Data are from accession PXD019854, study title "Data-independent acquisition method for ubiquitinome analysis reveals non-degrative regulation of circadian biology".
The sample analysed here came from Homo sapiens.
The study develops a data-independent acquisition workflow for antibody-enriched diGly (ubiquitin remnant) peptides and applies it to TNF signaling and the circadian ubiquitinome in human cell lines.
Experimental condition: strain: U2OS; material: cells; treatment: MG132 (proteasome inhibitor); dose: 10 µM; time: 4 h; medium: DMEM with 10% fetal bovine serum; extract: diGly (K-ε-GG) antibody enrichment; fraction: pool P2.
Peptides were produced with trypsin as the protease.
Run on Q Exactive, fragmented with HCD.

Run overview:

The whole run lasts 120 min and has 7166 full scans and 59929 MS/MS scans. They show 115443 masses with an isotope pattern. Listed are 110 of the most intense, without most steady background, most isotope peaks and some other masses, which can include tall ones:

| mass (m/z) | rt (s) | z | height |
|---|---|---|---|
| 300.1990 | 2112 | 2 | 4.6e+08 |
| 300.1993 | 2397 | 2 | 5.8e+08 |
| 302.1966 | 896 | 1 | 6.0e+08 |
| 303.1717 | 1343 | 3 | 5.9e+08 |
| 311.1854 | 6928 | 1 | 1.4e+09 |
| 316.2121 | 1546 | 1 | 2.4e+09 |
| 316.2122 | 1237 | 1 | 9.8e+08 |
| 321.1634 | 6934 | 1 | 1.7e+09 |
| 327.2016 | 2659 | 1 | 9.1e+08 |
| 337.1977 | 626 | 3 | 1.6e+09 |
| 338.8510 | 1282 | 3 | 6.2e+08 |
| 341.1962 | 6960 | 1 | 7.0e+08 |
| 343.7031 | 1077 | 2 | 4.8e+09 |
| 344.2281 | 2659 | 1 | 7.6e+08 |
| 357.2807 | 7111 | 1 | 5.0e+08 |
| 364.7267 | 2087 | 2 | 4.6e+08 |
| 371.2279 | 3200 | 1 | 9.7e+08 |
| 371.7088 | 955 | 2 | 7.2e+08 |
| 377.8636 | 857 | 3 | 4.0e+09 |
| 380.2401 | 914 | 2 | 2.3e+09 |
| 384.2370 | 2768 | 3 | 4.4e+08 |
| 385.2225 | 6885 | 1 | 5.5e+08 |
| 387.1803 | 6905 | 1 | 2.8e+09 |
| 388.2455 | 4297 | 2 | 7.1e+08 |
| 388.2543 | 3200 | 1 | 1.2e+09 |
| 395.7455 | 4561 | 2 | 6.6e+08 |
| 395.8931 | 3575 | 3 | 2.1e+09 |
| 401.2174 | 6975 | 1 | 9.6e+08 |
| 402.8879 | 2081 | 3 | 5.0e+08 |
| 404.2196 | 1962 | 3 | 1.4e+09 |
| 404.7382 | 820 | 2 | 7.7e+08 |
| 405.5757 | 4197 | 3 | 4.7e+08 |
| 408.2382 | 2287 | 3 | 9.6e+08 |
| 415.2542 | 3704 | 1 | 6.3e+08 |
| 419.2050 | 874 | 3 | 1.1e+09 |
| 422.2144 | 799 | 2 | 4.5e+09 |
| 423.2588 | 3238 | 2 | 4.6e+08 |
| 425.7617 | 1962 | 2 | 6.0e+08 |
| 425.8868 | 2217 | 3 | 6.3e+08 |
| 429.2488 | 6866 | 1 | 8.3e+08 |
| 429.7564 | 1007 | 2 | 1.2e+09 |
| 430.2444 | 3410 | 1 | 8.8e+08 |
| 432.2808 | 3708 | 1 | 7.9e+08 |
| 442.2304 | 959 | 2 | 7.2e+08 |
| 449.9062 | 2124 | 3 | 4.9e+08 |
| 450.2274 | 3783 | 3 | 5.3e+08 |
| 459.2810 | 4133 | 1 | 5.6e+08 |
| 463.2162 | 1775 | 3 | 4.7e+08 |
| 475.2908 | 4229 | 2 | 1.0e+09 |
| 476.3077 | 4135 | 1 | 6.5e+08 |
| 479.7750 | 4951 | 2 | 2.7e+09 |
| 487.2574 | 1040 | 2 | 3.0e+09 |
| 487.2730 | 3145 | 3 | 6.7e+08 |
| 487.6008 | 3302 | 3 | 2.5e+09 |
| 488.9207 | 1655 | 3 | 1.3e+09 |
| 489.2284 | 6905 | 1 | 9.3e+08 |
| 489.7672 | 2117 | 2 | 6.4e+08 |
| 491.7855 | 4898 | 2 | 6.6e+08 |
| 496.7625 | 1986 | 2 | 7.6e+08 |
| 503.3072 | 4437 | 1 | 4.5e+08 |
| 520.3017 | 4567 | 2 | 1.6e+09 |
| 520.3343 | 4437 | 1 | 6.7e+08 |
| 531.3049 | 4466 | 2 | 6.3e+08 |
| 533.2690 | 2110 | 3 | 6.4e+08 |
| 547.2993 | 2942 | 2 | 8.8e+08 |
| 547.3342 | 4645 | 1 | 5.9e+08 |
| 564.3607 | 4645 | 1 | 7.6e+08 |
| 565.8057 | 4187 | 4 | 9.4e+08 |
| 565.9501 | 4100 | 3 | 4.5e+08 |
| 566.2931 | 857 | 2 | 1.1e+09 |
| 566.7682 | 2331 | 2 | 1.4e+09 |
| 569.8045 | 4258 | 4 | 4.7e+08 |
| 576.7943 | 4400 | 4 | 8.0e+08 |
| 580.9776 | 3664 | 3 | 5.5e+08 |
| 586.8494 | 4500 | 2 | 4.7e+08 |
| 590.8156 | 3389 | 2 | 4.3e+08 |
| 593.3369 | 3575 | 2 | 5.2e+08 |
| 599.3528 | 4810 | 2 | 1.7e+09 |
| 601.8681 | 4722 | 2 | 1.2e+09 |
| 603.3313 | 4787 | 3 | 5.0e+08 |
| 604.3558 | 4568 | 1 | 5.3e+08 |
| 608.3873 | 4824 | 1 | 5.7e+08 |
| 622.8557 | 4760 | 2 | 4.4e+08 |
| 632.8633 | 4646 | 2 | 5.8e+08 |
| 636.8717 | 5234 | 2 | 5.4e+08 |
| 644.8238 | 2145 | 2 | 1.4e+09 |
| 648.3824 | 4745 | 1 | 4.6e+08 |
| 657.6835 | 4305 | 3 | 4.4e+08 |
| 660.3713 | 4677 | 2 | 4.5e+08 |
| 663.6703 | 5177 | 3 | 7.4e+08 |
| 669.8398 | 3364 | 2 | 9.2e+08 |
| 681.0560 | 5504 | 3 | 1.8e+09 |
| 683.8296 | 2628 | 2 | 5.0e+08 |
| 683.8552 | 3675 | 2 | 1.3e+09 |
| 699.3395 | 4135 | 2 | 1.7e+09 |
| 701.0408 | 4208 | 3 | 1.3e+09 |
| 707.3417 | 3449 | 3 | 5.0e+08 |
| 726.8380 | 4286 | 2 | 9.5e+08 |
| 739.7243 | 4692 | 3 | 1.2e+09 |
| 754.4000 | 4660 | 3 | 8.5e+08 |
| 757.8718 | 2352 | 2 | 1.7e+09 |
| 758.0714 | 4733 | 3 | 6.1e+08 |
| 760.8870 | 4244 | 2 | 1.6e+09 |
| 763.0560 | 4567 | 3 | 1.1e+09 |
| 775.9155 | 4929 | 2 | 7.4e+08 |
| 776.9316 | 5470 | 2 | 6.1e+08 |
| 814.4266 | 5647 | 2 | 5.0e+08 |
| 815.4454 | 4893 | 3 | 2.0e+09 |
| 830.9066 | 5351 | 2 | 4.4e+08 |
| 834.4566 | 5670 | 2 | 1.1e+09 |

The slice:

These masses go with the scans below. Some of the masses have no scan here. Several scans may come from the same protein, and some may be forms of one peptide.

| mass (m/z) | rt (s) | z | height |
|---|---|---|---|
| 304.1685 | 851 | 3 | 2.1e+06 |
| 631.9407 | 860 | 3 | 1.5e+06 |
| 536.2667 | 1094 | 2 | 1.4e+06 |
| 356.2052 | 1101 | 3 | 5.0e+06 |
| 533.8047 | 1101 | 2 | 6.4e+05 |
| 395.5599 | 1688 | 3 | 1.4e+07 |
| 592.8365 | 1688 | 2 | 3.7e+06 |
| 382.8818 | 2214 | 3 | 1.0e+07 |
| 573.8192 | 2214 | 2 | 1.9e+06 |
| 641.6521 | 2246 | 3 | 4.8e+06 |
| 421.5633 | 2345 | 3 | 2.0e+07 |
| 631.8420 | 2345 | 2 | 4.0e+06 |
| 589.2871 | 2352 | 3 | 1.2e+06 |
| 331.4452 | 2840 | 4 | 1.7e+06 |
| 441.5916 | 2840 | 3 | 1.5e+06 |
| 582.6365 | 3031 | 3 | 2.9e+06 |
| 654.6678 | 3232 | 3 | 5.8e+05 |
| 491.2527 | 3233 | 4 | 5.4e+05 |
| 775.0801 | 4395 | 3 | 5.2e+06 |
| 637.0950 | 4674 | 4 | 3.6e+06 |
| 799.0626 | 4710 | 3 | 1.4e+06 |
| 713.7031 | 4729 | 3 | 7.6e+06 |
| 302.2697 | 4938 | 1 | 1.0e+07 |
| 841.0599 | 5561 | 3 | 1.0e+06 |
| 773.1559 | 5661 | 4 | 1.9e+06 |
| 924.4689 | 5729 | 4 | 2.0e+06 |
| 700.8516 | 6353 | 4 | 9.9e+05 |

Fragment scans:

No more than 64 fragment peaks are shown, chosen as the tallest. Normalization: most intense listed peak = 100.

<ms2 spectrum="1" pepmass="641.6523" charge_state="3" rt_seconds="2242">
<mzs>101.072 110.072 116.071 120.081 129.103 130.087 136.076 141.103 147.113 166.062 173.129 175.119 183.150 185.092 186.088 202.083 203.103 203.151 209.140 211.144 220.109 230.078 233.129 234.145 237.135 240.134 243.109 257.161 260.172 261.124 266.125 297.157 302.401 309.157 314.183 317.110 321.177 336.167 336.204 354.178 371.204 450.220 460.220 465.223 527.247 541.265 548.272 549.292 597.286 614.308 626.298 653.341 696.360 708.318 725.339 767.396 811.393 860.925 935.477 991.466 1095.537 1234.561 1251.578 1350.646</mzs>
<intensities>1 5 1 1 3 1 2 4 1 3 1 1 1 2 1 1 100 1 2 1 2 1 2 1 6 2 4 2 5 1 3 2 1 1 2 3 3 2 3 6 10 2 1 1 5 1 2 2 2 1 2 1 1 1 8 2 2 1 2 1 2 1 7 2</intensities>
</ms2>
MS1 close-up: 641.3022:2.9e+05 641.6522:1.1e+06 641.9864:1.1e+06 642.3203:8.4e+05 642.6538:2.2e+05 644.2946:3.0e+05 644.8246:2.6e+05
Candidate sequences:
1. K[GG]QPYAQHQPLSNDVPS: 90%
Peak annotations: 101.07 is Q immonium; 110.07 is H immonium; 136.08 is Y immonium; 183.15 is internal-PL-28; 185.09 is y2-18; 202.08 is internal-SN; 203.10 is y2; 211.14 is internal-PL; 230.08 is internal-ND; 233.13 is internal-PY-28; 261.12 is internal-PY; 266.13 is internal-QH; 317.11 is internal-SND; 354.18 is b2-17; 371.20 is b2; 460.22 is internal-QPYA; 465.22 is internal-AQHQ; 527.25 is internal-PLSND; 548.27 is b8^2; 653.34 is b10^2; 725.34 is internal-PYAQHQ; 811.39 is b13^2; 860.93 is b14^2; 1095.54 is b8

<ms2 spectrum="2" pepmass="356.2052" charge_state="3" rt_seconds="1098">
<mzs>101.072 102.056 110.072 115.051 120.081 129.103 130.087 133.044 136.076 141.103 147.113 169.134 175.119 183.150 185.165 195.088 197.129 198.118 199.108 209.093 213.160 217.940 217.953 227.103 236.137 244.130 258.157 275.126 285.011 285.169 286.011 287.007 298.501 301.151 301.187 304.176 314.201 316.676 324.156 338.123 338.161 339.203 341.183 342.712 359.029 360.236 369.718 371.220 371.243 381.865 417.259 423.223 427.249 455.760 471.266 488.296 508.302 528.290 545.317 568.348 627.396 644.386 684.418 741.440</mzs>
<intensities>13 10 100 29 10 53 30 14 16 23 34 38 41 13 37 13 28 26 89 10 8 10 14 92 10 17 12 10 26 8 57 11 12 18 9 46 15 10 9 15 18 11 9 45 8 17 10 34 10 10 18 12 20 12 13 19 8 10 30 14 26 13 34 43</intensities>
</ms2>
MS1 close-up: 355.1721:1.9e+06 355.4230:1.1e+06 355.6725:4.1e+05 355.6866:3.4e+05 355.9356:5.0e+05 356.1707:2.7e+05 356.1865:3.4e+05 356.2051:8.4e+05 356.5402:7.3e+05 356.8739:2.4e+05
Candidate sequences:
1. VPEPVQK[GG]R: 99%
Peak annotations: 101.07 is Q immonium; 102.06 is E immonium; 169.13 is a2; 175.12 is y1; 197.13 is b2; 371.22 is y5^2; 417.26 is y2; 423.22 is b4; 528.29 is y3-17; 545.32 is y3; 644.39 is y4; 741.44 is y5

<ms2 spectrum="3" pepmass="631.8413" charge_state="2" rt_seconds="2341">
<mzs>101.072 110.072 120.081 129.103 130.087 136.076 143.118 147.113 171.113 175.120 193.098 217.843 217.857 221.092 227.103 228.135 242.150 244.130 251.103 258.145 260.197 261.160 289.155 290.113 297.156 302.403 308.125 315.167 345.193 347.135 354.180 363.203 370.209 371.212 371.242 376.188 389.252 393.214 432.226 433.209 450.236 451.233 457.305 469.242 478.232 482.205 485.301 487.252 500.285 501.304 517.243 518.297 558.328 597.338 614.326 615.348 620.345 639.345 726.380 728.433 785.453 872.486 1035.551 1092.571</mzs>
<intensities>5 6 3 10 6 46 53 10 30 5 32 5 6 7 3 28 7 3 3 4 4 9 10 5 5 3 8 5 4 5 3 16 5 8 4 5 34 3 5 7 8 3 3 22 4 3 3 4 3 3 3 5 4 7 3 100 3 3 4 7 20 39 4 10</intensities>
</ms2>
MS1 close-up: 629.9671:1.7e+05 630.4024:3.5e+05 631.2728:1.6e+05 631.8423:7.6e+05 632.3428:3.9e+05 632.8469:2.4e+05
Candidate sequences:
1. GLGYSGLPEK[GG]K: 99%
Peak annotations: 129.10 is y1-18; 130.09 is y1-17; 136.08 is Y immonium; 143.12 is a2; 147.11 is y1; 171.11 is b2; 193.10 is internal-GY-28; 221.09 is internal-GY; 227.10 is internal-PE; 228.14 is b3; 251.10 is internal-YS; 258.15 is internal-SGL; 290.11 is internal-GYS-18; 308.13 is internal-GYS; 371.24 is y2-18; 389.25 is y2; 450.24 is a5; 451.23 is internal-PEK[GG]-18; 469.24 is internal-PEK[GG]; 478.23 is b5; 500.29 is y3-18; 517.24 is b6-18; 518.30 is y3; 597.34 is y4-18; 615.35 is y4; 728.43 is y5; 785.45 is y6; 872.49 is y7; 1035.55 is y8; 1092.57 is y9

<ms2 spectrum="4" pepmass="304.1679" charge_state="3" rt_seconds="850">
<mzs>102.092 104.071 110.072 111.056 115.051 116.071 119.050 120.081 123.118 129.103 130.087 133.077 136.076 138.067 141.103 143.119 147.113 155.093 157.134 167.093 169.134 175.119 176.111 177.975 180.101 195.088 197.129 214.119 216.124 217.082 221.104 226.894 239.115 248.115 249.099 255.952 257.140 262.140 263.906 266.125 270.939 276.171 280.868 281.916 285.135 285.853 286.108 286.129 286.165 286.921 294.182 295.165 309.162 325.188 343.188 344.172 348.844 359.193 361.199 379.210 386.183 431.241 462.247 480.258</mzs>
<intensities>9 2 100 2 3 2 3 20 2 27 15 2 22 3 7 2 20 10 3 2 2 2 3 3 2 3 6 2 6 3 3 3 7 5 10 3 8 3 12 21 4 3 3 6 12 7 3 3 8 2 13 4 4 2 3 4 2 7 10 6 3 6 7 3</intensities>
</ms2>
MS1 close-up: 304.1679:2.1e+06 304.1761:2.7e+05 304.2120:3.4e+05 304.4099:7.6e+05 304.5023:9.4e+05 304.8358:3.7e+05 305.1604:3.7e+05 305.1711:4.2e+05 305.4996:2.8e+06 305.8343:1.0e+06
Candidate sequences:
1. HQLTHFK: 99%
Peak annotations: 110.07 is H immonium; 120.08 is F immonium; 129.10 is y1-18; 130.09 is y1-17; 147.11 is y1; 216.12 is y3^2; 221.10 is internal-TH-18; 239.12 is internal-TH; 248.12 is b2-18; 249.10 is b2-17; 257.14 is internal-HF-28; 266.13 is b2; 276.17 is y2-18; 285.14 is internal-HF; 294.18 is y2; 309.16 is b5^2; 361.20 is b3-18; 379.21 is b3; 386.18 is internal-THF; 431.24 is y3; 462.25 is b4-18; 480.26 is b4

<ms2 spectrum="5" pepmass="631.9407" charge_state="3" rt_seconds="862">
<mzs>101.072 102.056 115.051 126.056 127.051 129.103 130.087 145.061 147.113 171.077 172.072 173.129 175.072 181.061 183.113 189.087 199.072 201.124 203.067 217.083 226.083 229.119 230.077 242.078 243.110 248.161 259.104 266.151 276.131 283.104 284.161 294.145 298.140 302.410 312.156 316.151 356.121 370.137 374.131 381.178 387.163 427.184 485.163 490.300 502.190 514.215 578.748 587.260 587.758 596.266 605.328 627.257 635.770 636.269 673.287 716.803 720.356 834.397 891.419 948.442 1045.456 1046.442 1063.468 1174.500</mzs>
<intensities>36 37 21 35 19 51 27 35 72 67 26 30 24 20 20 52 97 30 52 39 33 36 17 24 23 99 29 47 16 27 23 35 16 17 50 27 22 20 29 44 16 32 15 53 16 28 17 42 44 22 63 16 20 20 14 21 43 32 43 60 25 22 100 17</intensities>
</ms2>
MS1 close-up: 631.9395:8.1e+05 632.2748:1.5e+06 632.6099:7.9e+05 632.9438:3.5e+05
Candidate sequences:
1. ESLDSGNQN[Deamidated]GGNDDK[GG]TK: 90%
Peak annotations: 101.07 is Q immonium; 102.06 is a1; 115.05 is internal-GG; 127.05 is internal-SG-18; 129.10 is y1-18; 130.09 is y1-17; 145.06 is internal-SG; 147.11 is y1; 172.07 is internal-GN; 173.13 is internal-SL-28; 175.07 is internal-DS-28; 183.11 is internal-SL-18; 189.09 is a2; 199.07 is b2-18; 201.12 is internal-SL; 203.07 is internal-DS; 217.08 is b2; 229.12 is internal-LD; 230.08 is internal-ND; 243.11 is internal-NQ; 248.16 is y2; 259.10 is internal-SGN; 298.14 is internal-SLD-18; 312.16 is b3-18; 316.15 is internal-SLD; 374.13 is internal-DSGN; 387.16 is internal-SGNQ; 427.18 is b4-18; 490.30 is y3; 514.22 is b5-18; 587.26 is y10-18^2; 587.76 is y10-17^2; 596.27 is y10^2; 605.33 is y4; 673.29 is y12-17^2; 716.80 is y13-17^2; 720.36 is y5; 834.40 is y6; 891.42 is y7; 948.44 is y8; 1045.46 is y9-18; 1046.44 is y9-17; 1063.47 is y9; 1174.50 is y10-17

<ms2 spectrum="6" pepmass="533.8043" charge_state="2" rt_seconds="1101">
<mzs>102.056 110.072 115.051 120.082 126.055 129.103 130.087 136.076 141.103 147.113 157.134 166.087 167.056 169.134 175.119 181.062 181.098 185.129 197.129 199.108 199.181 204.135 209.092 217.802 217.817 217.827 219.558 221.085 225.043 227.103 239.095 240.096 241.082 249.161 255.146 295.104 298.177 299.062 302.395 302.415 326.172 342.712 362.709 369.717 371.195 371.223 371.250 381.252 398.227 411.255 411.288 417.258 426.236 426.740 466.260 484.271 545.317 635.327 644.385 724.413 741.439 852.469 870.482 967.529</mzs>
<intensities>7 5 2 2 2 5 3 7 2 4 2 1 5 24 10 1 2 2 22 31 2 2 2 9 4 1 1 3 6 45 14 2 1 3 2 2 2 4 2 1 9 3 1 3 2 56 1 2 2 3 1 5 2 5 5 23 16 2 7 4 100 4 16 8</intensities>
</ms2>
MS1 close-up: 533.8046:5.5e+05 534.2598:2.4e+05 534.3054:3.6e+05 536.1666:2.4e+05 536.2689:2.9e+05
The same neutral mass as scan 2, at another charge and at about the same time. Recurring here: that scan's b2, y1, y2, y3, y4, y5 and y5^2.
Candidate sequences:
1. VPEPVQK[GG]R: 99%
Peak annotations: 102.06 is E immonium; 169.13 is a2; 175.12 is y1; 197.13 is b2; 199.11 is internal-PE-28; 209.09 is internal-PE-18; 227.10 is internal-PE; 298.18 is a3; 326.17 is b3; 362.71 is y5-17^2; 371.22 is y5^2; 417.26 is y2; 426.74 is y6-18^2; 484.27 is y7^2; 545.32 is y3; 644.39 is y4; 724.41 is y5-17; 741.44 is y5; 852.47 is y6-18; 870.48 is y6; 967.53 is y7

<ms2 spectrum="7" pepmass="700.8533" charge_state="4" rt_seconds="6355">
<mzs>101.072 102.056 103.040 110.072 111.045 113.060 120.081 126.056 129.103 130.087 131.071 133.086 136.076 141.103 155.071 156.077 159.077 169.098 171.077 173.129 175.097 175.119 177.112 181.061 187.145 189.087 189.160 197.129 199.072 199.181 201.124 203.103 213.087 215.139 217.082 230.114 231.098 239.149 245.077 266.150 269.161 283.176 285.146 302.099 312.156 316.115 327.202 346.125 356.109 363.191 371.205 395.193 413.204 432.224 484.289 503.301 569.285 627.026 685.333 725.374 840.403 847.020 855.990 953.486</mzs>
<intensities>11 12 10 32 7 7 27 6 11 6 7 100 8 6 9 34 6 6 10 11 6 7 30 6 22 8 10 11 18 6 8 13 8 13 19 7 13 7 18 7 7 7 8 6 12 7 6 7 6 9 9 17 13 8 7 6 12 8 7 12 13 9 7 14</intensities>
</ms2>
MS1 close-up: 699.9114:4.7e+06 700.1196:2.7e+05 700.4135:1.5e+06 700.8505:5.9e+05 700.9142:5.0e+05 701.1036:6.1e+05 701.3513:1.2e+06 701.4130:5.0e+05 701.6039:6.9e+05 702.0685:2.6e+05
Candidate sequences:
1. ESLTEDEATQFLK[GG]QILDGVHYLH: 90%
Peak annotations: 101.07 is Q immonium; 102.06 is a1; 110.07 is H immonium; 120.08 is F immonium; 136.08 is Y immonium; 156.08 is y1; 189.09 is a2; 199.07 is b2-18; 217.08 is b2; 269.16 is y2; 285.15 is y4^2; 312.16 is b3-18; 316.12 is internal-DEA; 346.13 is internal-TED; 363.19 is y6^2; 413.20 is b4-18; 432.22 is y3; 484.29 is internal-LK[GG]Q; 503.30 is internal-FLK[GG]; 569.29 is y4; 725.37 is y6; 840.40 is y7; 953.49 is y8

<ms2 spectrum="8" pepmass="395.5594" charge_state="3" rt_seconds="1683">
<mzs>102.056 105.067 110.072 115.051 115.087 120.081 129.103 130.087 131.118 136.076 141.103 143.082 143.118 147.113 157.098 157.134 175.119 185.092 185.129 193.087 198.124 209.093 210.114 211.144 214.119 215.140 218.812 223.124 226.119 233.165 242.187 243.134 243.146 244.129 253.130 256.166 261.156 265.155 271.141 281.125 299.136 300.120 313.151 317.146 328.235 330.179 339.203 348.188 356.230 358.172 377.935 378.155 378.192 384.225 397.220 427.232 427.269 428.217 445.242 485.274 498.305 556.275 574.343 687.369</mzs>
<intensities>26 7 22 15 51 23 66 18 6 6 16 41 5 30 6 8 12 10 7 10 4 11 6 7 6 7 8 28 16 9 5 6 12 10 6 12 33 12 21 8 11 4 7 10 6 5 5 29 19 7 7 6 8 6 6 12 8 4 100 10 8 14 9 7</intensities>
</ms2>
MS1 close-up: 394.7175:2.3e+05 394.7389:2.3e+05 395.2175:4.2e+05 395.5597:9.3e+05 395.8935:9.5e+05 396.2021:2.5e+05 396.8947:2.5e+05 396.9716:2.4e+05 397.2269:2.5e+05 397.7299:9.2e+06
Candidate sequences:
1. AALK[GG]LEPSNK: 99%
Peak annotations: 102.06 is E immonium; 115.09 is a2; 129.10 is y1-18; 130.09 is y1-17; 143.08 is b2; 147.11 is y1; 157.10 is internal-PS-28; 157.13 is internal-AL-28; 185.09 is internal-PS; 185.13 is internal-AL; 214.12 is y4-18^2; 215.14 is internal-LE-28; 223.12 is y4^2; 243.13 is internal-LE; 243.15 is y2-18; 244.13 is y2-17; 256.17 is b3; 261.16 is y2; 281.13 is internal-PSN-18; 299.14 is internal-PSN; 328.24 is internal-LK[GG]-28; 330.18 is y3-18; 348.19 is y3; 356.23 is internal-LK[GG]; 427.23 is y4-18; 427.27 is internal-ALK[GG]; 428.22 is y4-17; 445.24 is y4; 485.27 is internal-K[GG]LE; 498.31 is b4; 556.28 is y5-18; 687.37 is y6

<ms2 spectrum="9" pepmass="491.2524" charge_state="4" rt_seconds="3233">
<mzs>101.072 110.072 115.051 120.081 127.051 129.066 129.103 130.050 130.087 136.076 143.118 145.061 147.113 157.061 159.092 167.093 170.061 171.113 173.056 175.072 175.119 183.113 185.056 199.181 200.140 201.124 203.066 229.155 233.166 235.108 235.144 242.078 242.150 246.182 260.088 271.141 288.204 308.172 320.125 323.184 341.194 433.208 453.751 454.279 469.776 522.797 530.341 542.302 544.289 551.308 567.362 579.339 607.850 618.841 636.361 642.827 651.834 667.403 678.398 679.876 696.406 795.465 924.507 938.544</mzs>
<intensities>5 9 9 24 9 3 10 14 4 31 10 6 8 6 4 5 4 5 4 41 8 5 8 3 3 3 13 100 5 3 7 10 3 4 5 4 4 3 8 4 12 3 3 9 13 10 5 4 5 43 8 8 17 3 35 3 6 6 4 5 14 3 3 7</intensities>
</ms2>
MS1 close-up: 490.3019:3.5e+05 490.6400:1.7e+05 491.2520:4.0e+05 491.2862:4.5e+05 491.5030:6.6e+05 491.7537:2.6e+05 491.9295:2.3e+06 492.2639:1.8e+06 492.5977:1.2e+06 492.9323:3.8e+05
Candidate sequences:
1. GDFIQVGSAYEQHK[GG]IR: 99%
Peak annotations: 101.07 is Q immonium; 110.07 is H immonium; 120.08 is F immonium; 136.08 is Y immonium; 145.06 is a2; 173.06 is b2; 175.12 is y1; 288.20 is y2; 320.13 is b3; 433.21 is b4; 453.75 is y6-18^2; 530.34 is y3; 544.29 is y7^2; 642.83 is y10-18^2; 651.83 is y10^2; 667.40 is y4; 795.47 is y5; 924.51 is y6

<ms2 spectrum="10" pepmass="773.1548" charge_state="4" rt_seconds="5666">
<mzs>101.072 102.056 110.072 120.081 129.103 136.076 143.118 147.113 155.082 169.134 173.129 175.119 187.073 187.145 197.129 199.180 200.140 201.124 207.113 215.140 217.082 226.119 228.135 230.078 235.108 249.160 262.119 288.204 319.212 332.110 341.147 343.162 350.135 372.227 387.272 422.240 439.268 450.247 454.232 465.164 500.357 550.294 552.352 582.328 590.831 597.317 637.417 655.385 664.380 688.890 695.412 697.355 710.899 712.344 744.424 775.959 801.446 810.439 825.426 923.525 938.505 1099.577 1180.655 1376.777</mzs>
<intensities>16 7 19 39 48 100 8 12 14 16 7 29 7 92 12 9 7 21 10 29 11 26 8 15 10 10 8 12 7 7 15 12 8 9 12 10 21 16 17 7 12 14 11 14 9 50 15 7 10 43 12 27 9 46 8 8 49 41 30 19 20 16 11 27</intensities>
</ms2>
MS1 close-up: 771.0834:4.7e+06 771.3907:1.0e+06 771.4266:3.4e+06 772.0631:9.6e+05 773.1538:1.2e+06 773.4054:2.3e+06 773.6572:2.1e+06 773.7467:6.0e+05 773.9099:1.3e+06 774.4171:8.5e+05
Candidate sequences:
1. DLKPENILYADDTPGAPVK[GG]IIDFGFAR: 90%
Peak annotations: 102.06 is E immonium; 120.08 is F immonium; 136.08 is Y immonium; 155.08 is internal-PG; 169.13 is internal-PV-28; 175.12 is y1; 187.07 is internal-AD; 197.13 is internal-PV; 200.14 is internal-NI-28; 201.12 is a2; 207.11 is internal-YA-28; 217.08 is internal-DT; 226.12 is internal-PGA; 228.14 is internal-NI; 235.11 is internal-YA; 332.11 is internal-DDT; 341.15 is internal-PEN; 350.14 is internal-YAD; 422.24 is internal-PGAPV; 439.27 is internal-PVK[GG]; 450.25 is y4; 454.23 is internal-PENI; 465.16 is internal-YADD; 552.35 is internal-PVK[GG]I; 590.83 is y9^2; 597.32 is y5; 664.38 is internal-PGAPVK[GG]; 688.89 is y11^2; 697.36 is b6; 712.34 is y6; 801.45 is y14^2; 810.44 is b7; 825.43 is y7; 923.53 is b8; 938.51 is y8; 1180.66 is y9; 1376.78 is y11

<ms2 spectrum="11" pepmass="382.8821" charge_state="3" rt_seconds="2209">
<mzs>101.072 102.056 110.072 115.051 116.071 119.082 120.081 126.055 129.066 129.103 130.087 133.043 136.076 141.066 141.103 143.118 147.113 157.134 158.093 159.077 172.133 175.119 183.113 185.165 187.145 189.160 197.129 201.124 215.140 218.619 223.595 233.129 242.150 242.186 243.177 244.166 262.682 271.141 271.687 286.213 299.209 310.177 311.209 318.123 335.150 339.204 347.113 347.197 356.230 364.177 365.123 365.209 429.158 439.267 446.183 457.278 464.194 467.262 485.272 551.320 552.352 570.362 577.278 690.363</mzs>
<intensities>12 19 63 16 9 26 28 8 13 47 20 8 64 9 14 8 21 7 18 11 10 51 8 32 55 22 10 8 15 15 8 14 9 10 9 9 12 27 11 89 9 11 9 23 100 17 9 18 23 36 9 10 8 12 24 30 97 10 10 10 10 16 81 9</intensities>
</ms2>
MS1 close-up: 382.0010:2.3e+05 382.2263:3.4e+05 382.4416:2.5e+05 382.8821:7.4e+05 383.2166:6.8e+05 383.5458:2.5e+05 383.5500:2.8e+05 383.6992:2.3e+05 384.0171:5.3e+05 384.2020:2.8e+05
Candidate sequences:
1. LK[GG]TILEC[Carbamidomethyl]R: 99%
Peak annotations: 102.06 is E immonium; 133.04 is C(cam) immonium; 158.09 is y1-17; 175.12 is y1; 223.60 is y3-18^2; 318.12 is y2-17; 335.15 is y2; 339.20 is b2-17; 356.23 is b2; 439.27 is b3-18; 446.18 is y3-18; 457.28 is b3; 464.19 is y3; 552.35 is b4-18; 570.36 is b4; 577.28 is y4; 690.36 is y5

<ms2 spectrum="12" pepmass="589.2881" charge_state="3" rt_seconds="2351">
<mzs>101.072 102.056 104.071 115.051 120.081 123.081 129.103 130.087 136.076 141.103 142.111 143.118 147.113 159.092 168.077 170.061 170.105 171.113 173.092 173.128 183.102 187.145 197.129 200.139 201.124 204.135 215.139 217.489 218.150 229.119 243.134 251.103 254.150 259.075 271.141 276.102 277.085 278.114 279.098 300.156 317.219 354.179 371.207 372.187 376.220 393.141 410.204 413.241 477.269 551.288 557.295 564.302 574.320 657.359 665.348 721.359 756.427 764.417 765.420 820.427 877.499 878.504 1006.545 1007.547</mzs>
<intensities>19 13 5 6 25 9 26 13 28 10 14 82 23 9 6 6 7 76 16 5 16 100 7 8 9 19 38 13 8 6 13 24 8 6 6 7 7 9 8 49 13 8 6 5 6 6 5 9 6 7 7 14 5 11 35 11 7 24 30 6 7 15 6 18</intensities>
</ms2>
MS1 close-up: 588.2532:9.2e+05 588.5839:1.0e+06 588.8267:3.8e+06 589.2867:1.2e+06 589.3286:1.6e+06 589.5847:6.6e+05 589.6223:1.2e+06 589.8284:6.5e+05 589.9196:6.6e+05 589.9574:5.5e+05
Candidate sequences:
1. QGIEM[Oxidation]EK[GG]VM[Oxidation]QELGK: 90%
Peak annotations: 101.07 is a1; 102.06 is E immonium; 129.10 is y1-18; 130.09 is y1-17; 147.11 is y1; 168.08 is b2-18; 204.14 is y2; 317.22 is y3; 410.20 is b4-18; 557.30 is y5-17; 574.32 is y5; 657.36 is y6-64; 721.36 is y6; 756.43 is y7-64; 820.43 is y7

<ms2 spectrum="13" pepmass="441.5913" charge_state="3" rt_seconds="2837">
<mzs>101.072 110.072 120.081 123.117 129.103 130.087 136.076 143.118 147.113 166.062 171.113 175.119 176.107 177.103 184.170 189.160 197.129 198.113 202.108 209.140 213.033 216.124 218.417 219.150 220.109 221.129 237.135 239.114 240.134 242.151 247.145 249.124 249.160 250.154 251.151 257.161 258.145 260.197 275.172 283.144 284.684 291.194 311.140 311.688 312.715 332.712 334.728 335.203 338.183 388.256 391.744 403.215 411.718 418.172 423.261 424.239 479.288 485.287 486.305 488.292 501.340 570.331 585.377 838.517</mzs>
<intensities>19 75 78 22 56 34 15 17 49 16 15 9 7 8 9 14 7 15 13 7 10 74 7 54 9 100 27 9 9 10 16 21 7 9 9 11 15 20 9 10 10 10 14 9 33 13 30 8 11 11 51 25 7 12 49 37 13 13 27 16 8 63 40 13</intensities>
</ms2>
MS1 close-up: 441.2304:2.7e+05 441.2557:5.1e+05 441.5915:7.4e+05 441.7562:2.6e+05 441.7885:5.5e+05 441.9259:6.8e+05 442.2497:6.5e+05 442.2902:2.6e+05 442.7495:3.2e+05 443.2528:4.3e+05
Candidate sequences:
1. TFVHTVHLLQK: 99%
Peak annotations: 101.07 is Q immonium; 110.07 is H immonium; 120.08 is F immonium; 129.10 is y1-18; 130.09 is y1-17; 147.11 is y1; 221.13 is a2; 249.12 is b2; 257.16 is y2-18; 258.15 is y2-17; 275.17 is y2; 338.18 is internal-VHT; 388.26 is y3; 411.72 is b7^2; 479.29 is y8-18^2; 488.29 is y8^2; 501.34 is y4; 838.52 is y7

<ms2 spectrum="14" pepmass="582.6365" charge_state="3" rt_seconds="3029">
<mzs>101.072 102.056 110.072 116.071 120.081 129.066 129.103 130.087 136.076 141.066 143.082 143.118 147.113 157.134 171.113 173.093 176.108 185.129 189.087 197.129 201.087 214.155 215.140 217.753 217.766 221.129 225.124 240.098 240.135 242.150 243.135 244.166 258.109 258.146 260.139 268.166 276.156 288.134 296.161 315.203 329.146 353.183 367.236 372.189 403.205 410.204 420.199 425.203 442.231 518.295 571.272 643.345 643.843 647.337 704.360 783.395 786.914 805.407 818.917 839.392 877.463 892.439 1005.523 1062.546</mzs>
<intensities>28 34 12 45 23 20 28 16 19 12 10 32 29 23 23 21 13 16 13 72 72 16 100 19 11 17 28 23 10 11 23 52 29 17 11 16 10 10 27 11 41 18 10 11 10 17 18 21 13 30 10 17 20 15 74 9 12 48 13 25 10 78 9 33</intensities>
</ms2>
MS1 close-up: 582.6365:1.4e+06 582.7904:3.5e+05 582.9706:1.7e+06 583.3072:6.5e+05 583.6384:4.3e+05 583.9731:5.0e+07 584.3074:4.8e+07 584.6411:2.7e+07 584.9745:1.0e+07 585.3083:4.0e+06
Candidate sequences:
1. ELAEQLGLSTGEK[GG]EK: 99%
Peak annotations: 101.07 is Q immonium; 102.06 is a1; 129.10 is y1-18; 130.09 is y1-17; 143.12 is internal-LG-28; 147.11 is y1; 157.13 is internal-LA-28; 171.11 is internal-LG; 173.09 is internal-AE-28; 185.13 is internal-LA; 189.09 is internal-ST; 201.09 is internal-AE; 214.16 is internal-QL-28; 215.14 is a2; 225.12 is b2-18; 240.10 is internal-EQ-18; 242.15 is internal-QL; 243.14 is b2; 258.11 is internal-EQ; 258.15 is y2-18; 276.16 is y2; 296.16 is b3-18; 329.15 is internal-AEQ; 372.19 is internal-EK[GG]; 403.21 is y6^2; 425.20 is b4-18; 442.23 is internal-LAEQ; 518.30 is y3; 571.27 is b5; 643.35 is y11-18^2; 643.84 is y11-18^2 iso1; 647.34 is y4; 704.36 is y5; 805.41 is y6; 892.44 is y7; 1005.52 is y8; 1062.55 is y9

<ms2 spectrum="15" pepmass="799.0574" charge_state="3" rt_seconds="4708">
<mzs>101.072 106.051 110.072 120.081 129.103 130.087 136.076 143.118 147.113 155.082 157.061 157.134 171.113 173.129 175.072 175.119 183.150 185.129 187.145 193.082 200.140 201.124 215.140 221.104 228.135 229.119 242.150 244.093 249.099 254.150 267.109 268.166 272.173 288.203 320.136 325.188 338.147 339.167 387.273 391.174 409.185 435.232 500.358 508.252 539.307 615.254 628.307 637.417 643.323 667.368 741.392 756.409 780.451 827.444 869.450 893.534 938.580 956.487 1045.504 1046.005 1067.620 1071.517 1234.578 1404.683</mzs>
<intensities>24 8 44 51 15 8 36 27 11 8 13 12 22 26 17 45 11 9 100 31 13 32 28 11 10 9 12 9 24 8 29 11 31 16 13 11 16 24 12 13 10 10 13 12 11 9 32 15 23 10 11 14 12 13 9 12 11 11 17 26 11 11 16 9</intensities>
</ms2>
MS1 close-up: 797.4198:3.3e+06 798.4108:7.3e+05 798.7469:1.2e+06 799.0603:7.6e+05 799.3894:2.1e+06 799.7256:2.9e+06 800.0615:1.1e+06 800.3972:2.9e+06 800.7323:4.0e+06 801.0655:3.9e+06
Candidate sequences:
1. RQVEDLQATFSSIHSFQDLSS: 80%
2. other: 20%
Peak annotations: 101.07 is Q immonium; 106.05 is y1; 110.07 is H immonium; 120.08 is F immonium; 175.07 is y2-18; 193.08 is y2; 435.23 is b7^2; 508.25 is y9-18^2; 628.31 is b5; 741.39 is b6; 869.45 is b7; 1045.50 is b18^2; 1046.01 is b18^2 iso1

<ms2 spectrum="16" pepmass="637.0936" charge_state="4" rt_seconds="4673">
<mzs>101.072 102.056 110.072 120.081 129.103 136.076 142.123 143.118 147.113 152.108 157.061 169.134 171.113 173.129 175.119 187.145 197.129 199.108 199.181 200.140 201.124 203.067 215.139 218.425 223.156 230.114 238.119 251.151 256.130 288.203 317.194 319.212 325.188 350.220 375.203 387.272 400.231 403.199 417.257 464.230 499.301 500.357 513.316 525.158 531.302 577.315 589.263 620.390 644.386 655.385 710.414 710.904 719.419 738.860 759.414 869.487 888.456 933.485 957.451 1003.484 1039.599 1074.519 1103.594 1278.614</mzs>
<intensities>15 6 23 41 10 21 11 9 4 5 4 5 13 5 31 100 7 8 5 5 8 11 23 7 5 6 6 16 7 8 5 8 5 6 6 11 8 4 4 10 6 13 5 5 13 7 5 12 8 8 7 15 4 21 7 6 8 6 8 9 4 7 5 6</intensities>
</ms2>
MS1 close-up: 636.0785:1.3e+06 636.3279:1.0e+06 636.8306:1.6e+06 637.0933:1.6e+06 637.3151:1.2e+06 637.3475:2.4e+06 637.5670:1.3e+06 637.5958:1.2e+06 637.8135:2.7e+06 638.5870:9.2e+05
Candidate sequences:
1. LTQAAVETHLQHLGIGGELIM[Oxidation]AAR: 90%
Peak annotations: 101.07 is Q immonium; 102.06 is E immonium; 110.07 is H immonium; 175.12 is y1; 187.15 is a2; 197.13 is b2-18; 215.14 is b2; 317.19 is y3; 325.19 is b3-18; 400.23 is y4-64; 403.20 is internal-IM[Oxidation]AA; 464.23 is y4; 513.32 is y5-64; 577.32 is y5; 869.49 is y9-64; 933.49 is y9; 1039.60 is y11-64; 1103.59 is y11

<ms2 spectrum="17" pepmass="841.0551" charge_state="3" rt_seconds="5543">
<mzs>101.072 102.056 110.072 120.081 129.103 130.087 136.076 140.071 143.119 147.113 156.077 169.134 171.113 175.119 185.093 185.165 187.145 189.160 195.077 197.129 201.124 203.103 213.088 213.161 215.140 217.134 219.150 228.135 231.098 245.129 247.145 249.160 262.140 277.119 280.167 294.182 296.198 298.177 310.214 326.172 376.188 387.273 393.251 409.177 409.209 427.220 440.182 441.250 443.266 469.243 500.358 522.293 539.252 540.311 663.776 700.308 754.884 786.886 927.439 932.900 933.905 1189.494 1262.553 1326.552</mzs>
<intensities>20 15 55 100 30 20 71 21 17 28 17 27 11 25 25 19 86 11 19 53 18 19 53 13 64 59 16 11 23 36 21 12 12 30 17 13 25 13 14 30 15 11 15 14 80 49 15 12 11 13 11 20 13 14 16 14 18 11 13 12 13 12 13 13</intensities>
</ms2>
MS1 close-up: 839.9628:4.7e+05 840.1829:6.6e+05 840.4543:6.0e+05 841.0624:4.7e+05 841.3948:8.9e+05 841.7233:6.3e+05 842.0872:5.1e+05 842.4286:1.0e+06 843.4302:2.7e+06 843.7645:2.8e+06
Candidate sequences:
1. ETLTLVFEYVHTDLC[Carbamidomethyl]QYM[Oxidation]DK: 90%
Peak annotations: 101.07 is Q immonium; 102.06 is a1; 110.07 is H immonium; 120.08 is F immonium; 129.10 is y1-18; 130.09 is y1-17; 136.08 is Y immonium; 147.11 is y1; 203.10 is a2; 213.09 is b2-18; 231.10 is b2; 262.14 is y2; 326.17 is b3-18; 376.19 is internal-VFE; 409.18 is y3; 427.22 is b4-18; 440.18 is internal-FEY; 539.25 is internal-VFEY; 540.31 is b5-18; 663.78 is y10^2; 700.31 is y5; 932.90 is y14^2; 1189.49 is y9; 1262.55 is y10-64; 1326.55 is y10

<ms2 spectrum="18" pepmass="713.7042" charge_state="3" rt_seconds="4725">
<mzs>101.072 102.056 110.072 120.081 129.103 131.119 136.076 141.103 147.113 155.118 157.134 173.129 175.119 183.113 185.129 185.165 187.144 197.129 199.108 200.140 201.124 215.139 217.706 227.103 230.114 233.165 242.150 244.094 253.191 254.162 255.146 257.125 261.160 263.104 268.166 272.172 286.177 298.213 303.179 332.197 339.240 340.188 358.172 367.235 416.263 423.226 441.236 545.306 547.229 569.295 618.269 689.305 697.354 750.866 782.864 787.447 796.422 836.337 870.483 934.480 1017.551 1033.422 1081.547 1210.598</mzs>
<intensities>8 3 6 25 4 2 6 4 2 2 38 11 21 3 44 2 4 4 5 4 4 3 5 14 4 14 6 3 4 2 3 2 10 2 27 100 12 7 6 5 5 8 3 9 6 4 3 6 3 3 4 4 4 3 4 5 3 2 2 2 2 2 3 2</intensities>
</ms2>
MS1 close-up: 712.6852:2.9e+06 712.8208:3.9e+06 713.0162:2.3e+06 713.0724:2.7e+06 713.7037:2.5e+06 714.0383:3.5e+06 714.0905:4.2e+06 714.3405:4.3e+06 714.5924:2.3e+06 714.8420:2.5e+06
Candidate sequences:
1. IALFLQNEEFM[Oxidation]K[GG]ELQR: 99%
Peak annotations: 101.07 is Q immonium; 102.06 is E immonium; 120.08 is F immonium; 157.13 is a2; 175.12 is y1; 185.13 is b2; 298.21 is b3; 303.18 is y2; 332.20 is internal-ALF; 416.26 is y3; 545.31 is y4; 782.86 is y11-17^2; 787.45 is y5; 870.48 is y6-64; 934.48 is y6; 1017.55 is y7-64; 1081.55 is y7; 1210.60 is y8

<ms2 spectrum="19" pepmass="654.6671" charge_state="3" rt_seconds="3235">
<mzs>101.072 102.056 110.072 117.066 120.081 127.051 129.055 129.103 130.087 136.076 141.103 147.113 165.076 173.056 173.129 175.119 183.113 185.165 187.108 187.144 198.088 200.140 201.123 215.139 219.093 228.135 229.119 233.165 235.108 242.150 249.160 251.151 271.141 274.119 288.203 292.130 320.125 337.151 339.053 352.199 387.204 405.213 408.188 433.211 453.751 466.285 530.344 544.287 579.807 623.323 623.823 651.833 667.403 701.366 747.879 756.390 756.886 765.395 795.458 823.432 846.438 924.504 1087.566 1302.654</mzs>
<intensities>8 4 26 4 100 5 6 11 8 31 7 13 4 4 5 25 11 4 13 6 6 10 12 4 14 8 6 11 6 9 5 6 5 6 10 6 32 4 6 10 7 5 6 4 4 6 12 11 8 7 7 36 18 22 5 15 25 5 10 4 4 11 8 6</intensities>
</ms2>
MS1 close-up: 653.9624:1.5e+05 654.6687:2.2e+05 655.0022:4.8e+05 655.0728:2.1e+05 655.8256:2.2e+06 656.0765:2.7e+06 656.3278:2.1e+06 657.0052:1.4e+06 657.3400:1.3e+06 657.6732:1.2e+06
The same neutral mass as scan 9, in a different charge state and at about the same time. Recurring here: that scan's y1, y2, y3, y4, y5, y6, y7^2 and y10^2.
Candidate sequences:
1. GDFIQVGSAYEQHK[GG]IR: 99%
Peak annotations: 101.07 is Q immonium; 102.06 is E immonium; 110.07 is H immonium; 120.08 is F immonium; 136.08 is Y immonium; 173.06 is b2; 175.12 is y1; 200.14 is internal-QV-28; 228.14 is internal-QV; 235.11 is internal-AY; 242.15 is internal-IQ; 288.20 is y2; 292.13 is a3; 320.13 is b3; 405.21 is a4; 433.21 is b4; 453.75 is y6-18^2; 530.34 is y3; 544.29 is y7^2; 579.81 is y8^2; 623.32 is y9^2; 623.82 is y9^2 iso1; 651.83 is y10^2; 667.40 is y4; 701.37 is y11^2; 756.39 is y12-18^2; 756.89 is y12-17^2; 765.40 is y12^2; 795.46 is y5; 924.50 is y6; 1087.57 is y7; 1302.65 is y10

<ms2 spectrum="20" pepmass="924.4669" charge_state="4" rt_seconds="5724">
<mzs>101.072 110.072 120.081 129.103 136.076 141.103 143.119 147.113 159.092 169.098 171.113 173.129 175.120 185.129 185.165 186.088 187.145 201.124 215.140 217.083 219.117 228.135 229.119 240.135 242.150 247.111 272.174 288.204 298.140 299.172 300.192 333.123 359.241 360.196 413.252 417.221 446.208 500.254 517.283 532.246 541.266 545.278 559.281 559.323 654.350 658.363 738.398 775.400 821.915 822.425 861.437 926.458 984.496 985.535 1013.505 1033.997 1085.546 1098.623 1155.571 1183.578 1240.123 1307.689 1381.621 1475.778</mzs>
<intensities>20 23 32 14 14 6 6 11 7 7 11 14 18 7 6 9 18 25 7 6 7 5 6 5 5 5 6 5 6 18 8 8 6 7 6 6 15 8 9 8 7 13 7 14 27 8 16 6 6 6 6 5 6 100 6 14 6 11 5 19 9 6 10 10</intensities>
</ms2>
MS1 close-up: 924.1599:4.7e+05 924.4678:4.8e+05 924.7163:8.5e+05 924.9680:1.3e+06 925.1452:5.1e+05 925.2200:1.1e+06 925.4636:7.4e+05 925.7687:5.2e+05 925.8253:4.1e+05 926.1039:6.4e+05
Candidate sequences:
1. LGQM[Oxidation]VLSGVDTVLGK[GG]SEEWADNHLPLTDAELAR: 90%
Peak annotations: 101.07 is Q immonium; 110.07 is H immonium; 143.12 is a2; 159.09 is W immonium; 171.11 is b2; 173.13 is internal-LS-28; 175.12 is y1; 185.13 is internal-LA; 186.09 is internal-GQ; 187.15 is internal-LT-28; 201.12 is internal-LS; 215.14 is internal-LT; 217.08 is internal-DT; 219.12 is internal-M[Oxidation]V-28; 247.11 is internal-M[Oxidation]V; 299.17 is b3; 300.19 is internal-VLS; 333.12 is internal-GQM[Oxidation]; 359.24 is y3; 360.20 is internal-M[Oxidation]VL; 413.25 is internal-LGK[GG]; 446.21 is b4; 517.28 is a5; 545.28 is b5; 559.32 is y5; 658.36 is b6; 775.40 is y7; 861.44 is y15^2; 985.54 is y9; 1034.00 is y18^2; 1098.62 is y10; 1183.58 is y20^2; 1240.12 is y21^2

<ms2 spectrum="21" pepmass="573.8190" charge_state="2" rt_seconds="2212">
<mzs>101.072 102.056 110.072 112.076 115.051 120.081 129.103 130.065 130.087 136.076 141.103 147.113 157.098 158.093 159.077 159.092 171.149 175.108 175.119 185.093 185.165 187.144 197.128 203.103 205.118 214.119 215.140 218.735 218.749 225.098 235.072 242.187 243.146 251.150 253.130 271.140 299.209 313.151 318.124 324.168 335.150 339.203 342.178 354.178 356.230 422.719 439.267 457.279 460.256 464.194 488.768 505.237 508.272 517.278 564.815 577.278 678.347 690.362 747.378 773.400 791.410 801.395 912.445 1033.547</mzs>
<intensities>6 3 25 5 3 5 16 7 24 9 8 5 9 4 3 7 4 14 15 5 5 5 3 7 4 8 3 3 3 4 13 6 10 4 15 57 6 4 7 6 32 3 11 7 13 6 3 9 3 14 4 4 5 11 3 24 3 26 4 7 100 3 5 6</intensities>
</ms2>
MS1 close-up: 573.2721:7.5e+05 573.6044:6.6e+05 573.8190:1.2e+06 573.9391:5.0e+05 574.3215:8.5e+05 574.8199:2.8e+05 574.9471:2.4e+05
The same neutral mass as scan 11, at another charge and at about the same time. Shared peaks include that scan's b2, b3, y1, y2, y3, y4 and y5.
Candidate sequences:
1. LK[GG]TILEC[Carbamidomethyl]R: 99%
Peak annotations: 102.06 is E immonium; 158.09 is y1-17; 175.12 is y1; 187.14 is internal-TI-28; 197.13 is internal-TI-18; 215.14 is internal-TI; 318.12 is y2-17; 335.15 is y2; 339.20 is b2-17; 356.23 is b2; 439.27 is b3-18; 457.28 is b3; 464.19 is y3; 508.27 is y7-18^2; 517.28 is y7^2; 564.82 is precursor-18^2; 577.28 is y4; 690.36 is y5; 773.40 is y6-18; 791.41 is y6; 1033.55 is y7

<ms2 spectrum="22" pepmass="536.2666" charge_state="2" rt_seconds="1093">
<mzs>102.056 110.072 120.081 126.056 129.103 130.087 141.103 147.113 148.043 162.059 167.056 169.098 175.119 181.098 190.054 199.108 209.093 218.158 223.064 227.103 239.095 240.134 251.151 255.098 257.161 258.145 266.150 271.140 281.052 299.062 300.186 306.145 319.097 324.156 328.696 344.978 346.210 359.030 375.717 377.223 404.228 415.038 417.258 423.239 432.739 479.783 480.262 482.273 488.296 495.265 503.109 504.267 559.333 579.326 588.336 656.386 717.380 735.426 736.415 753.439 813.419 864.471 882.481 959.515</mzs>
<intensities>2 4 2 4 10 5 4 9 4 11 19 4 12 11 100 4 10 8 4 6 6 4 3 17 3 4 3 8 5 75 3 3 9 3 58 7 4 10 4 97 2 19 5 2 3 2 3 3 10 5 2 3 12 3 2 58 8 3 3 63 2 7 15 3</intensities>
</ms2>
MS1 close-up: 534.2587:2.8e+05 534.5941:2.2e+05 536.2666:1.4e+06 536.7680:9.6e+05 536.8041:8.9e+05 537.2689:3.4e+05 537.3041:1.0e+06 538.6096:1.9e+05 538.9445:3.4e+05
Candidate sequences:
1. [Acetyl]-M[Oxidation]EPPAAK[GG]R: 99%
Peak annotations: 102.06 is E immonium; 141.10 is internal-PA-28; 162.06 is a1; 169.10 is internal-PA; 175.12 is y1; 190.05 is b1; 199.11 is internal-EP-28; 209.09 is internal-EP-18; 227.10 is internal-EP; 240.13 is internal-PAA; 255.10 is b2-64; 266.15 is internal-PPA; 306.15 is internal-EPP-18; 319.10 is b2; 324.16 is internal-EPP; 328.70 is y5^2; 377.22 is y6^2; 417.26 is y2; 432.74 is y7-18^2; 482.27 is internal-PAAK[GG]; 488.30 is y3; 504.27 is precursor-64^2; 559.33 is y4; 579.33 is internal-PPAAK[GG]; 656.39 is y5; 736.42 is y6-17; 753.44 is y6; 864.47 is y7-18; 882.48 is y7

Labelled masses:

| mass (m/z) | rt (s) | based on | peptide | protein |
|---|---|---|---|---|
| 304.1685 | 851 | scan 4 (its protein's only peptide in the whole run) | HQLTHFK | ZNF770 (rests on one peptide) |
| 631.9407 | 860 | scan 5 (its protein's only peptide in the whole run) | ESLDSGNQN[Deamidated]GGNDDK[GG]TK | FERRY3 (rests on one peptide) |
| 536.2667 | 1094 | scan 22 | [Acetyl]-M[Oxidation]EPPAAK[GG]R | ZSWIM4 |
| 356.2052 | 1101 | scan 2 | VPEPVQK[GG]R | ZSWIM4 |
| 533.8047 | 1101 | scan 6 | VPEPVQK[GG]R | ZSWIM4 |
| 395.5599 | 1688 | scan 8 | AALK[GG]LEPSNK | FKBP8 |
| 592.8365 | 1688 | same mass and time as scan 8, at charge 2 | AALK[GG]LEPSNK | FKBP8 |
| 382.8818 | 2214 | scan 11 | LK[GG]TILEC[Carbamidomethyl]R | RNF103 |
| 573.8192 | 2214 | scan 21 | LK[GG]TILEC[Carbamidomethyl]R | RNF103 |
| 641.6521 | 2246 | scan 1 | K[GG]QPYAQHQPLSNDVPS | RNF103 |
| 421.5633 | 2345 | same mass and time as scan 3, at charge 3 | GLGYSGLPEK[GG]K | RNF103 |
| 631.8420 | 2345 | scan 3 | GLGYSGLPEK[GG]K | RNF103 |
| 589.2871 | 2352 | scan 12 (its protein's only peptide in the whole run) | QGIEM[Oxidation]EK[GG]VM[Oxidation]QELGK | FERRY3 (rests on one peptide) |
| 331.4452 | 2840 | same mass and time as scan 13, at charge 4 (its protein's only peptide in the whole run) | TFVHTVHLLQK | HECTD4 (rests on one peptide) |
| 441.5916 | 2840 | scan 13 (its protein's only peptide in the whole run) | TFVHTVHLLQK | HECTD4 (rests on one peptide) |
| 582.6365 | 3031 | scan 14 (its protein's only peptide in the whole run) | ELAEQLGLSTGEK[GG]EK | EIF3G (rests on one peptide) |
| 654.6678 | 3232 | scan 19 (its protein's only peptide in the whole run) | GDFIQVGSAYEQHK[GG]IR | ITPRIPL2 (rests on one peptide) |
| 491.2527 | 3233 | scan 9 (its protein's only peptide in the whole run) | GDFIQVGSAYEQHK[GG]IR | ITPRIPL2 (rests on one peptide) |
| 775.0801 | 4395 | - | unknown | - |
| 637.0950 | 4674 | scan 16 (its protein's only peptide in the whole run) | LTQAAVETHLQHLGIGGELIM[Oxidation]AAR | COQ8A (rests on one peptide) |
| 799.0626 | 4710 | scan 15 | RQVEDLQATFSSIHSFQDLSS (uncertain) | PLIN3, if the peptide is right |
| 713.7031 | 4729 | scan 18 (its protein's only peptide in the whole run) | IALFLQNEEFM[Oxidation]K[GG]ELQR | CUEDC1 (rests on one peptide) |
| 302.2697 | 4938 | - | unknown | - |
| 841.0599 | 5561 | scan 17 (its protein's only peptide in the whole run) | ETLTLVFEYVHTDLC[Carbamidomethyl]QYM[Oxidation]DK | CDK14 (rests on one peptide) |
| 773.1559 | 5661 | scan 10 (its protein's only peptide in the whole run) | DLKPENILYADDTPGAPVK[GG]IIDFGFAR | RPS6KA4 (rests on one peptide) |
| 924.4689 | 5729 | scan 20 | LGQM[Oxidation]VLSGVDTVLGK[GG]SEEWADNHLPLTDAELAR | PLIN3 |
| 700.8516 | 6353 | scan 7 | ESLTEDEATQFLK[GG]QILDGVHYLH | DAPK3 |

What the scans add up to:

- Scans 1, 3, 11 and 21: 3 peptides of E3 ubiquitin-protein ligase RNF103 (RNF103, O00237). These scans cover residues 48-66 and 670-685 of its 685 residues.
- Scans 2, 6 and 22: 2 peptides of Zinc finger SWIM domain-containing protein 4 (ZSWIM4, Q9H7M6). These scans cover residues 1-8 and 59-66 of its 989 residues.
- Scans 5 and 12: 2 peptides of Ferry endosomal RAB5 effector complex subunit 3 (FERRY3, Q9NQ89). These scans cover residues 170-183 and 385-401 of its 552 residues.